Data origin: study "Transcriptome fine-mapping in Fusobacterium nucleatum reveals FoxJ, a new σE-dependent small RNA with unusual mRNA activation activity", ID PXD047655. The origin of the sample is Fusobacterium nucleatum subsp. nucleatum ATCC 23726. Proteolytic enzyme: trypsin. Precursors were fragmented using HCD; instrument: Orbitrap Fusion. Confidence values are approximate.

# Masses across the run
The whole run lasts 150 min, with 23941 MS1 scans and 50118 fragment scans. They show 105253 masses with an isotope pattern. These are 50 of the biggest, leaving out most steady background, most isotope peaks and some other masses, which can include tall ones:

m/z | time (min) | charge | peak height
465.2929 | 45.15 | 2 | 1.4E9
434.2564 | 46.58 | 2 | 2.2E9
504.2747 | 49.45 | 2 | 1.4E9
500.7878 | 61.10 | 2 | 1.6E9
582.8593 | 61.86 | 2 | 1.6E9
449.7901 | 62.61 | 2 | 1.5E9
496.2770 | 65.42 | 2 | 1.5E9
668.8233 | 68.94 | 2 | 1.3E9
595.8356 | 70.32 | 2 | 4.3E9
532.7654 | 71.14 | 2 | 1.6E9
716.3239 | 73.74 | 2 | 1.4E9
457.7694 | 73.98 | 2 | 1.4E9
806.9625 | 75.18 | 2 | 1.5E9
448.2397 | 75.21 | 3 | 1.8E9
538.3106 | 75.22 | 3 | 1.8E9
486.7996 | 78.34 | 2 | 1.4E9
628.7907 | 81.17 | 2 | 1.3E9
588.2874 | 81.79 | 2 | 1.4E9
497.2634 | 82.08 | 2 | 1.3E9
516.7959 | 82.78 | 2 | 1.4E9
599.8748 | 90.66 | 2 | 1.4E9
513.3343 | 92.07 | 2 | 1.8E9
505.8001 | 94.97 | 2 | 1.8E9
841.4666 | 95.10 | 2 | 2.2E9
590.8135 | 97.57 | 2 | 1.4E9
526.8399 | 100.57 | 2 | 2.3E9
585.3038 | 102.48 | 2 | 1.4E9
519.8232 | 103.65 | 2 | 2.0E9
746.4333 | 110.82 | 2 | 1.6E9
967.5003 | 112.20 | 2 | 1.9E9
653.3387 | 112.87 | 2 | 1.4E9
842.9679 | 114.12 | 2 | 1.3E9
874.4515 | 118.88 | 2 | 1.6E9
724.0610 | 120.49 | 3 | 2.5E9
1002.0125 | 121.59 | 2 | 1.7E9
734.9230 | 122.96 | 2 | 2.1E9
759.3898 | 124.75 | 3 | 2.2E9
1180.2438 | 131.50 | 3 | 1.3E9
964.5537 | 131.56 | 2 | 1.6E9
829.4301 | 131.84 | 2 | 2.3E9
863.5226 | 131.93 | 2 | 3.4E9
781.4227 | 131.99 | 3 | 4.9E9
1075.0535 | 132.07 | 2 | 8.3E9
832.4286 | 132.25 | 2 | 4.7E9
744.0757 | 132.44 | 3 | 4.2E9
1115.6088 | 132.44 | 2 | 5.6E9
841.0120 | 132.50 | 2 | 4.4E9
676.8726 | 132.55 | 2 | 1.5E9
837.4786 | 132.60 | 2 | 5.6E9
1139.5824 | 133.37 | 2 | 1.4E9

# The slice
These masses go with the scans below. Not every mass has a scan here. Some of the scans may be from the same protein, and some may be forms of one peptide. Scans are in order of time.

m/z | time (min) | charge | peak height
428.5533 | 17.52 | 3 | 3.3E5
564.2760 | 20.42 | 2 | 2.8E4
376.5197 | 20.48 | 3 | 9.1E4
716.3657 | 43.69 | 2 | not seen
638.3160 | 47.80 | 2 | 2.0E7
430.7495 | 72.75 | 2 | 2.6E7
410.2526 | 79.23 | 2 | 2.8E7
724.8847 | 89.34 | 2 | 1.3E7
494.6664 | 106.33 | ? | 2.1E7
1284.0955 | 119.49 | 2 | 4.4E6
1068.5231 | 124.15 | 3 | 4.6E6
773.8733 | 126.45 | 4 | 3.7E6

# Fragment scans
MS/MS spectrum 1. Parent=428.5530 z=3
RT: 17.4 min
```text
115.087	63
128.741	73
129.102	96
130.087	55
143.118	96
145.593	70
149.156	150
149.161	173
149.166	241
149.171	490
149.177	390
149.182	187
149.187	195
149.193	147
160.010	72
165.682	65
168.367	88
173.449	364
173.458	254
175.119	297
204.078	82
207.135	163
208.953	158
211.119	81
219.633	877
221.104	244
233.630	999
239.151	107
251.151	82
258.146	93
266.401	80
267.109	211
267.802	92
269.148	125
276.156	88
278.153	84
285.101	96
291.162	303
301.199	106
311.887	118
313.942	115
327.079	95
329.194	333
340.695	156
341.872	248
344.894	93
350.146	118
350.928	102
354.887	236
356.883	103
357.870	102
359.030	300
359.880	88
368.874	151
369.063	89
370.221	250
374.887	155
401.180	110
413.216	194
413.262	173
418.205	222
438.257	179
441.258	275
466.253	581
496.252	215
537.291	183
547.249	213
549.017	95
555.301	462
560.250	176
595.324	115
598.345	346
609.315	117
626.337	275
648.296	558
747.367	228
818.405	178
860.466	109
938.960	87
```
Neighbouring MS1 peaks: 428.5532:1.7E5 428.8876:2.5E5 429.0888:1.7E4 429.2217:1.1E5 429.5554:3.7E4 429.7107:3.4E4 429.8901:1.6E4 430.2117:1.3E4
Likeliest peptide: RATHAVTENER
Posterior probability: 99%
Explained peaks: 233.630 is b4++ | 466.253 is b4 | 648.296 is y5 | 329.194 is b3 | 175.119 is y1 | 747.367 is y6 | 418.205 is y3 | 547.249 is y4 | 537.291 is b5 | 438.257 is a4 | 818.405 is y7 | 269.148 is b5++ | 401.180 is y3-NH3 | 301.199 is a3 | 211.119 is b2-NH3

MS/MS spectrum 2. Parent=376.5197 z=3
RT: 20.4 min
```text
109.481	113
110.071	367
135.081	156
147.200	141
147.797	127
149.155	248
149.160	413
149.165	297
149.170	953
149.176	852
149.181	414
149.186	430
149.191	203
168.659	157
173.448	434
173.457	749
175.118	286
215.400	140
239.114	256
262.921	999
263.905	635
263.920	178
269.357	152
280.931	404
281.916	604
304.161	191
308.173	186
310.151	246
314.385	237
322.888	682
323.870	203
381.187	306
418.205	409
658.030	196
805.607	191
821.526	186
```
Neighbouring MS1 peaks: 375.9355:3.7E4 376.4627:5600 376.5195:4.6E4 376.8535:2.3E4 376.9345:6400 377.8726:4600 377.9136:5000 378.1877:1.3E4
Relative to scan 1, this peptide measures about 156.10 Da lighter. Recurring here: scan 1's y1 and y3. Moved by the same mass: scan 1's b4 to 310.151 (b3 here), b5 to 381.187 (b4 here).
Likeliest peptide: ATHAVTENER
Posterior probability: 90%
Explained peaks: 418.205 is y3 | 110.071 is immonium H | 381.187 is b4 | 175.118 is y1 | 310.151 is b3 | 304.161 is y2

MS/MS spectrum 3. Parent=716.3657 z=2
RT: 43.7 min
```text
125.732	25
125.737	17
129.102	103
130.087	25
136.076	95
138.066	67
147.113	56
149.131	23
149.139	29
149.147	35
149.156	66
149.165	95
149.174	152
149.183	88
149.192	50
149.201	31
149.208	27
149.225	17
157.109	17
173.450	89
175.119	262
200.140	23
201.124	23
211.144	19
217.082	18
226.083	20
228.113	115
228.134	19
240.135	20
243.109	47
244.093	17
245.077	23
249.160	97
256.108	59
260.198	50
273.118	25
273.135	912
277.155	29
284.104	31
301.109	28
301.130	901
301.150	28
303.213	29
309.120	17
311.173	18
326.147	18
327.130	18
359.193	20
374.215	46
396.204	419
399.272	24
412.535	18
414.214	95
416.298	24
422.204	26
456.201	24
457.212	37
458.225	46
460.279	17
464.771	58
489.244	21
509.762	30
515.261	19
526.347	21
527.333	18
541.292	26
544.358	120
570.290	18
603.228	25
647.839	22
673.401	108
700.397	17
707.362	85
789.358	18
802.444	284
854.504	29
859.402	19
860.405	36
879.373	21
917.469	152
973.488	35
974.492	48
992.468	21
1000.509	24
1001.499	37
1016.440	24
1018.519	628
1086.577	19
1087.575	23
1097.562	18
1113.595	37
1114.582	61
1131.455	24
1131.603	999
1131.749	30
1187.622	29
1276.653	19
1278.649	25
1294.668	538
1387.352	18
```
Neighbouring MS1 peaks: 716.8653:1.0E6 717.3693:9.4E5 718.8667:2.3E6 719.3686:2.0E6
Likeliest peptide: HYITDEEQLKR
Posterior probability: 99%
Explained peaks: 1131.603 is y9 | 273.135 is a2 | 301.130 is b2 | 1018.519 is y8 | 1294.668 is y10 | 396.204 is b3-H2O | 802.444 is y6 | 175.119 is y1 | 917.469 is y7 | 544.358 is y4 | 673.401 is y5 | 249.160 is int YI-CO | 136.076 is immonium Y | 414.214 is b3 | 707.362 is parent-H2O++ | 1114.582 is y9-NH3 | 1001.499 is y8-NH3 | 1113.595 is y9-H2O | 509.762 is y8++ | 277.155 is int YI | 303.213 is y2 | 1000.509 is y8-H2O | 1016.440 is b8 | 399.272 is y3-NH3 | 416.298 is y3 | 245.077 is int DE | 647.839 is y10++ | 526.347 is y4-H2O | 1276.653 is y10-H2O | 515.261 is b4 | 527.333 is y4-NH3 | 217.082 is int TD | 157.109 is y1-H2O

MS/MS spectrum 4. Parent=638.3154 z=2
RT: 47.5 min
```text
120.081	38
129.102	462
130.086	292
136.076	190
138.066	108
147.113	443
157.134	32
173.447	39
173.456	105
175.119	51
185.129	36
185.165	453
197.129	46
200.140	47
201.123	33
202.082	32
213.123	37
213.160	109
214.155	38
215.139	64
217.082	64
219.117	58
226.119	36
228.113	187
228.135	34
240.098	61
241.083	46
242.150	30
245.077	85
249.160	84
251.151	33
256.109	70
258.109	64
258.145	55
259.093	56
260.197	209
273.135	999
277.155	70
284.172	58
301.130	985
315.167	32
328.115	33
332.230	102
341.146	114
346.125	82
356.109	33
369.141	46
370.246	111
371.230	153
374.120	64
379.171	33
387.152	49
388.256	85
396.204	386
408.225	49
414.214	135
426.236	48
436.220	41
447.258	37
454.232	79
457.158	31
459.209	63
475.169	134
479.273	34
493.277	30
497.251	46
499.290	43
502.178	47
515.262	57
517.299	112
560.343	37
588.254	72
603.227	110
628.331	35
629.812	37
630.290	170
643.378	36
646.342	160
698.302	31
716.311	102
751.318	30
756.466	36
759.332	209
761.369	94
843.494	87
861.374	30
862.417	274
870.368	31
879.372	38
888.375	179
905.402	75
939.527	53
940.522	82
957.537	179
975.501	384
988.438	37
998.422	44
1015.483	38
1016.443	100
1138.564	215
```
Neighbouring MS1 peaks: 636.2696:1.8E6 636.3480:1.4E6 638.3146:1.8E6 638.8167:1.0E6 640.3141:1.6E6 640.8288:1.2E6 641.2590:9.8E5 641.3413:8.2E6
Relative to scan 3, this peptide measures about 156.10 Da lighter. The peaks in common include that scan's b2, b3, b4 and b8. Moved by the same mass: that scan's y2 to 147.113 (y1 here), y3 to 260.197 (y2 here), y4 to 388.256 (y3 here), y5 to 517.299 (y4 here), y6 to 646.342 (y5 here).
Likeliest peptide: HYITDEEQLK
Posterior probability: 99%
Explained peaks: 273.135 is a2 | 301.130 is b2 | 129.102 is y1-H2O | 147.113 is y1 | 396.204 is b3-H2O | 975.501 is y8 | 130.086 is y1-NH3 | 862.417 is y7 | 1138.564 is y9 | 759.332 is b6 | 260.197 is y2 | 136.076 is immonium Y | 888.375 is b7 | 630.290 is b5 | 646.342 is y5 | 371.230 is y3-NH3 | 414.214 is b3 | 475.169 is int TDEE | 517.299 is y4 | 370.246 is y3-H2O | 1016.443 is b8 | 761.369 is y6 | 245.077 is int DE | 388.256 is y3 | 249.160 is int YI-CO | 346.125 is int TDE | 277.155 is int YI | 374.120 is int DEE | 217.082 is int TD | 215.139 is int IT | 258.109 is int EQ | 459.209 is int ITDE | 240.098 is int EQ-H2O | 515.262 is b4 | 259.093 is int EE | 387.152 is int EEQ | 502.178 is int DEEQ | 369.141 is int EEQ-H2O | 241.083 is int EE-H2O | 497.251 is b4-H2O | 197.129 is int IT-H2O | 998.422 is b8-H2O | 499.290 is y4-H2O | 214.155 is int QL-CO | 988.438 is a8 | 628.331 is y5-H2O | 356.109 is int DEE-H2O | 328.115 is int TDE-H2O | 870.368 is b7-H2O | 242.150 is int QL

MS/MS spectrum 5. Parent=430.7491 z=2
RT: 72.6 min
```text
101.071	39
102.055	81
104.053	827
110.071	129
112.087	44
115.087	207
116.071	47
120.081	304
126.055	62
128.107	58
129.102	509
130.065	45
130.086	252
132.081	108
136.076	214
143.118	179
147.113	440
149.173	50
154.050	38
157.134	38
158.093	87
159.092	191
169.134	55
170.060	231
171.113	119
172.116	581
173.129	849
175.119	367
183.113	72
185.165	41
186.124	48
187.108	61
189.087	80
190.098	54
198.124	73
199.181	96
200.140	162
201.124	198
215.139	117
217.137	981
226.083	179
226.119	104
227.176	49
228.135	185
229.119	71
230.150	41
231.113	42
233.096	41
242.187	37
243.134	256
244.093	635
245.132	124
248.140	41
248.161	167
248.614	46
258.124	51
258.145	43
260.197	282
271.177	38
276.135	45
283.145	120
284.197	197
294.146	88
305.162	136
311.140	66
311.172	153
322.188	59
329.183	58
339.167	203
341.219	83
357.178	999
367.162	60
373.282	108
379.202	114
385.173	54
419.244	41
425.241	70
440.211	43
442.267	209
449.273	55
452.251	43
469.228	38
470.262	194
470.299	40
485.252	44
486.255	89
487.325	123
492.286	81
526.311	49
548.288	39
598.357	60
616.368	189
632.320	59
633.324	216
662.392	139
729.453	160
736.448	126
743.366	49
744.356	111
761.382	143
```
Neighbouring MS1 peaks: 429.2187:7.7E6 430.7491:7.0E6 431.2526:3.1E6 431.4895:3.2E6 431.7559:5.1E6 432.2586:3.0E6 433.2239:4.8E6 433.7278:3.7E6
Likeliest peptide: MLENLIK
Posterior probability: 99%
Explained peaks: 357.178 is int LEN | 217.137 is a2 | 104.053 is immonium M | 129.102 is y1-H2O | 147.113 is y1 | 260.197 is y2 | 130.086 is y1-NH3 | 339.167 is int LEN-H2O | 470.262 is int LENL | 616.368 is y5 | 729.453 is y6 | 245.132 is b2 | 487.325 is y4 | 373.282 is y3 | 341.219 is int NLI | 102.055 is immonium E | 598.357 is y5-H2O | 470.299 is y4-NH3 | 242.187 is y2-H2O

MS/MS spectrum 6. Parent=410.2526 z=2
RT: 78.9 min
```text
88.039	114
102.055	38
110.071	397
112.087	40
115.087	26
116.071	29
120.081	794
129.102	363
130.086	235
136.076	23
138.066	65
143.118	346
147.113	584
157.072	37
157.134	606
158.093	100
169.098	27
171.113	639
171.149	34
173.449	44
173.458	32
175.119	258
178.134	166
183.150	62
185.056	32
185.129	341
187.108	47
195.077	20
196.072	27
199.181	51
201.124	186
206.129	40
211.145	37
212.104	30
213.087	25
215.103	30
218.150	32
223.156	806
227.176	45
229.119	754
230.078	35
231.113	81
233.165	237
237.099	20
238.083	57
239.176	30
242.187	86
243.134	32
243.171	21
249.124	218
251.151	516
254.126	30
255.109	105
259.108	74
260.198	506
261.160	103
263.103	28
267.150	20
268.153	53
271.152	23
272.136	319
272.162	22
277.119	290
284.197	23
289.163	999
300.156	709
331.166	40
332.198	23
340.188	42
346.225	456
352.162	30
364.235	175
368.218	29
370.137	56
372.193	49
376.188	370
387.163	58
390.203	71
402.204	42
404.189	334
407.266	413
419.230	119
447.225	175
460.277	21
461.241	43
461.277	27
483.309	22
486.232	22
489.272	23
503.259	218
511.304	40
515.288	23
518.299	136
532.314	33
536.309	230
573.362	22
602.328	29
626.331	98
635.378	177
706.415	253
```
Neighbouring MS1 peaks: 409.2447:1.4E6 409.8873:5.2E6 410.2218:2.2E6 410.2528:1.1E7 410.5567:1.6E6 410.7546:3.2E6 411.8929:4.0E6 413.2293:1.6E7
Likeliest peptide: IAVEFLK
Posterior probability: 99%
Explained peaks: 120.081 is immonium F | 300.156 is int AVE | 157.134 is a2 | 147.113 is y1 | 260.198 is y2 | 407.266 is y3 | 376.188 is int VEF | 129.102 is y1-H2O | 185.129 is b2 | 706.415 is y6 | 130.086 is y1-NH3 | 536.309 is y4 | 635.378 is y5 | 447.225 is int AVEF | 518.299 is y4-H2O | 242.187 is y2-H2O | 390.203 is int EFL | 372.193 is int EFL-H2O | 102.055 is immonium E | 489.272 is int VEFL | 284.197 is b3 | 243.171 is y2-NH3
Likely also present: HILFDVVDNR [z=3] - 175.119 is y1 | 251.151 is b2 | 289.163 is y2 | 364.235 is b3 | 404.189 is y3 | 503.259 is y4 | 511.304 is b4 | 602.328 is y5 | 626.331 is b5

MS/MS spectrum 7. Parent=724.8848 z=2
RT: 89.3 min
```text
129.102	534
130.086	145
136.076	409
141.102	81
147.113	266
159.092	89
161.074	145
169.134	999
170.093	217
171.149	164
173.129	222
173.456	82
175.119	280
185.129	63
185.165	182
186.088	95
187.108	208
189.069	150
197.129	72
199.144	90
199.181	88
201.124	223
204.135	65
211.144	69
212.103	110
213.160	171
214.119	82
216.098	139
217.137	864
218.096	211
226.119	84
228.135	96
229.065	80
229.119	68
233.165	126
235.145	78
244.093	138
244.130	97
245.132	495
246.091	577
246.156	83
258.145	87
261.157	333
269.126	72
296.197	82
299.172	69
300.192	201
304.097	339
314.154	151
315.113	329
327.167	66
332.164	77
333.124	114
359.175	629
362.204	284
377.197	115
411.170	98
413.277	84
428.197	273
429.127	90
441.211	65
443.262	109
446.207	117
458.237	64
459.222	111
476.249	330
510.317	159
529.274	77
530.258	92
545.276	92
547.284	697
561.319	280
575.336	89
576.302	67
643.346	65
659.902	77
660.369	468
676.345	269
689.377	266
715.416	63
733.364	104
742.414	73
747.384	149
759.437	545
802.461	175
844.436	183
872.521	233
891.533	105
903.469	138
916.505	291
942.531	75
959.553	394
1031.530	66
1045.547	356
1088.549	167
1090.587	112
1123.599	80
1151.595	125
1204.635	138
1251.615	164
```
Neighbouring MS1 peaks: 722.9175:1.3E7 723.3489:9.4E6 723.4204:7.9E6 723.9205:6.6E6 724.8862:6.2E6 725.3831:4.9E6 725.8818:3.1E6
Likeliest peptide: LMNMSIVIANTNK
Posterior probability: 99%
Explained peaks: 217.137 is a2 | 547.284 is y5 | 359.175 is b3 | 759.437 is y7 | 129.102 is y1-H2O | 245.132 is b2 | 660.369 is y6 | 959.553 is y9 | 261.157 is y2 | 476.249 is y4 | 315.113 is int NMS-H2O | 362.204 is y3 | 147.113 is y1 | 872.521 is y8 | 300.192 is int SIV | 314.154 is int MSI-H2O | 130.086 is y1-NH3 | 1204.635 is y11 | 446.207 is int NMSI | 333.124 is int NMS | 1090.587 is y10 | 459.222 is y4-NH3 | 244.130 is y2-NH3 | 530.258 is y5-NH3 | 413.277 is int SIVI | 529.274 is y5-H2O | 332.164 is int MSI | 942.531 is y9-NH3 | 742.414 is y7-NH3 | 299.172 is int IAN | 643.346 is y6-NH3 | 458.237 is y4-H2O

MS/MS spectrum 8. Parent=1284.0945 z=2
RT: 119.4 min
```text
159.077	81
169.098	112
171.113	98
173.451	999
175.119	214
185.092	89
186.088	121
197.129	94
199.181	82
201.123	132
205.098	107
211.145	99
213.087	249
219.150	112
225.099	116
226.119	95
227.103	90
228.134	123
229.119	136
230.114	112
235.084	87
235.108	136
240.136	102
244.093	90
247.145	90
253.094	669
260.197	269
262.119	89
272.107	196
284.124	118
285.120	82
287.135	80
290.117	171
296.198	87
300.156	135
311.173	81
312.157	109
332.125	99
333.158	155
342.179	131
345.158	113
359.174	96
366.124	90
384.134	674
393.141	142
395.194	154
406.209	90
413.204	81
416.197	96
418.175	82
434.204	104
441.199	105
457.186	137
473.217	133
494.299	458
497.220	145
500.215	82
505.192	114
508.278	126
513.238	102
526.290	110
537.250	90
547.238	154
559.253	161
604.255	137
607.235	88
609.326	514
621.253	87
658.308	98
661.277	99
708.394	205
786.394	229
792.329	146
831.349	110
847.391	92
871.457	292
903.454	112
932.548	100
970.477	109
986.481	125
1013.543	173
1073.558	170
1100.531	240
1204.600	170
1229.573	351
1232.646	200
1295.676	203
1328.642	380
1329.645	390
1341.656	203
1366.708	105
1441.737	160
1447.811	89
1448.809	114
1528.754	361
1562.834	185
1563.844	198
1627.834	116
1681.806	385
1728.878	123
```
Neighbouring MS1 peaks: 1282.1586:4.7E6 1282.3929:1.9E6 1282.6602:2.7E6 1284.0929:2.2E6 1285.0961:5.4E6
Likeliest peptide: MTGAGFGGC[Carbamidomethyl]TVSIVENDYVDSFIK
Posterior probability: 99%
Explained peaks: 609.326 is y5 | 494.299 is y4 | 1329.645 is y11 M+1 | 1328.642 is y11 | 1528.754 is y13 | 1229.573 is y10 | 871.457 is y7 | 260.197 is y2 | 1100.531 is y9 | 708.394 is y6 | 272.107 is b3-H2O | 290.117 is b3 | 1441.737 is y12 | 333.158 is int GAGF | 547.238 is b6-H2O | 393.141 is int NDY | 604.255 is b7-H2O | 986.481 is y8 | 1728.878 is y15 | 186.088 is int GAG | 1627.834 is y14 | 230.114 is int TGA | 205.098 is a2 | 661.277 is b8-H2O | 262.119 is a3 | 418.175 is b5 | 287.135 is int TGAG

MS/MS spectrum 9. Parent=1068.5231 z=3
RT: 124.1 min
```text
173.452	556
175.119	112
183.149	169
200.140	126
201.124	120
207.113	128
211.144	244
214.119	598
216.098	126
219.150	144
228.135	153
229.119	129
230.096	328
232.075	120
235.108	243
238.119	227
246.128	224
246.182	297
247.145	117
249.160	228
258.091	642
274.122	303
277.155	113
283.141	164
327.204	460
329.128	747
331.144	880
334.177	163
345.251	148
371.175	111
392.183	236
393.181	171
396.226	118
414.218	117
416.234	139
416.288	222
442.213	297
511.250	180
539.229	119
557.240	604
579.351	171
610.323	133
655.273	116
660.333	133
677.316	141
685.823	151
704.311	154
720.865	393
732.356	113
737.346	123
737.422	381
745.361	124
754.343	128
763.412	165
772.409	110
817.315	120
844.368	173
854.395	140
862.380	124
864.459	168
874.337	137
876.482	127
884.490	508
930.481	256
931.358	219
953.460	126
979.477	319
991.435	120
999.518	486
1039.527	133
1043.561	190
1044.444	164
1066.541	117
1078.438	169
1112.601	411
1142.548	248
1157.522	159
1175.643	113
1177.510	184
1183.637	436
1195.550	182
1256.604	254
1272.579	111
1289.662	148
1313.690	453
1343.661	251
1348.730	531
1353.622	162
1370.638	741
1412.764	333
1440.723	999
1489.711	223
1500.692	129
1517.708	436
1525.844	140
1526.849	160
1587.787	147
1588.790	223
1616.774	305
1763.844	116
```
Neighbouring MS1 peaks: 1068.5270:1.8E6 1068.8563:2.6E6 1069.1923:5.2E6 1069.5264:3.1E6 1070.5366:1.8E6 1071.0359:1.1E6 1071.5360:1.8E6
Likeliest peptide: VNLIGEHTDYNGGFVFPC[Carbamidomethyl]ALDFGTYAVVK
Posterior probability: 99%
Explained peaks: 1440.723 is y13 | 329.128 is int PC[Carbamidomethyl]A | 1370.638 is b13 | 557.240 is int PC[Carbamidomethyl]ALD | 214.119 is b2 | 884.490 is y8 | 999.518 is y9 | 327.204 is b3 | 1183.637 is y11 | 1517.708 is b14 | 1112.601 is y10 | 720.865 is y13++ | 737.422 is y7 | 1616.774 is b15 | 246.182 is y2 | 442.213 is int PC[Carbamidomethyl]AL | 1256.604 is b11 | 1343.661 is y12 | 1142.548 is b10 | 1588.790 is a15 | 1489.711 is a14 | 416.288 is y4 | 393.181 is int GTYA | 579.351 is y5 | 864.459 is b8 | 763.412 is b7 | 334.177 is int YAV | 1353.622 is b13-NH3 | 704.311 is int PC[Carbamidomethyl]ALDF | 685.823 is b13++ | 345.251 is y3 | 1587.787 is y14 | 1500.692 is b14-NH3 | 1763.844 is b16

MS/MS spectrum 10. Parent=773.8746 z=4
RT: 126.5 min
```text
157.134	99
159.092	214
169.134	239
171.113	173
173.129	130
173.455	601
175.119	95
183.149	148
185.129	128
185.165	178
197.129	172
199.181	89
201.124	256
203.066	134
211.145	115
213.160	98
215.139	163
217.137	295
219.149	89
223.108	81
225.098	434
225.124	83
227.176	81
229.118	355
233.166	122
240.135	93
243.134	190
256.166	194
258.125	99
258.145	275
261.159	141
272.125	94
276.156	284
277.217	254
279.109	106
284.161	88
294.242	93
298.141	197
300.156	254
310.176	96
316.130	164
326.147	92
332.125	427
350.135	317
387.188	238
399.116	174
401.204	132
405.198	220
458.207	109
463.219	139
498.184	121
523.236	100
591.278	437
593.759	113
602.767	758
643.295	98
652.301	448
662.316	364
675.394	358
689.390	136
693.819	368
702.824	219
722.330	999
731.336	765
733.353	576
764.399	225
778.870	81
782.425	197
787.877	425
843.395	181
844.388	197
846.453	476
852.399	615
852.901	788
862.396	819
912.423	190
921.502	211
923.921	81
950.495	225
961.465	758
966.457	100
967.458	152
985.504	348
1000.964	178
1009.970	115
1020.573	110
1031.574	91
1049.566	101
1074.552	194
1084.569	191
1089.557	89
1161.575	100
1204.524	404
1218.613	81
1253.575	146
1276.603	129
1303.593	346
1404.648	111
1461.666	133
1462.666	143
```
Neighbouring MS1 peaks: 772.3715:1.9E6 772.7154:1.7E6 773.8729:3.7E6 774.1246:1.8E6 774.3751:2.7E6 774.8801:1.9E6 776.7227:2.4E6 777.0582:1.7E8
Likeliest peptide: SHTSLRDDYEVTGLELDSLVEAAWEEK
Posterior probability: 99%
Explained peaks: 722.330 is b13-H2O++ | 862.396 is y7 | 852.901 is b15++ M+1 | 731.336 is b13++ | 602.767 is b10++ | 961.465 is y8 | 852.399 is b15++ | 733.353 is y6 | 652.301 is b11++ | 591.278 is y4 | 225.098 is b2 | 787.877 is b14++ | 1204.524 is b10 | 693.819 is b12-H2O++ | 662.316 is y5 | 229.118 is int EV | 1303.593 is b11 | 276.156 is y2 | 258.145 is y2-H2O | 201.124 is int SL | 300.156 is int GLE | 387.188 is y3-H2O | 405.198 is y3 | 702.824 is b12++ | 159.092 is immonium W | 844.388 is y7-H2O | 1074.552 is y9 | 243.134 is int LE | 912.423 is b8 | 843.395 is b15-H2O++ | 185.165 is int LV-CO | 1000.964 is b18-H2O++ | 171.113 is int GL | 316.130 is int WE | 215.139 is int LE-CO | 1462.666 is b13 M+1 | 203.066 is int DS | 1461.666 is b13 | 401.204 is int TGLE | 173.129 is int SL-CO | 1276.603 is y11 | 1009.970 is b18++ | 593.759 is b10-H2O++ | 1404.648 is b12 | 458.207 is int EAAW | 1161.575 is y10 | 966.457 is b17++ | 258.125 is int AW | 213.160 is int LV | 643.295 is b11-H2O++ | 272.125 is int EAA | 326.147 is b3 | 225.124 is int LE-H2O | 778.870 is b14-H2O++

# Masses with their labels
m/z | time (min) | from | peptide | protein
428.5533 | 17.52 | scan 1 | RATHAVTENER | galK
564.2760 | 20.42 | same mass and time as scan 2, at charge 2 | ATHAVTENER | galK
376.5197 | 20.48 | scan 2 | ATHAVTENER | galK
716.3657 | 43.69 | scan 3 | HYITDEEQLKR | galK
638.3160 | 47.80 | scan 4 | HYITDEEQLK | galK
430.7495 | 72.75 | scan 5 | MLENLIK | galK
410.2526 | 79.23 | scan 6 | IAVEFLK | galK
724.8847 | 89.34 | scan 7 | LMNMSIVIANTNK | a variant or close relative of galK
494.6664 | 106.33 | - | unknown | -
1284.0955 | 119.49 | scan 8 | MTGAGFGGC[Carbamidomethyl]TVSIVENDYVDSFIK | galK
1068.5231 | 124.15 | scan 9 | VNLIGEHTDYNGGFVFPC[Carbamidomethyl]ALDFGTYAVVK | galK
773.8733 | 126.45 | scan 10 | SHTSLRDDYEVTGLELDSLVEAAWEEK | galK

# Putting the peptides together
- Scans 1, 2, 3, 4, 5, 6, 7, 8, 9 and 10: 10 peptides of Galactokinase (galK, Q8RHD0) or of its close relatives.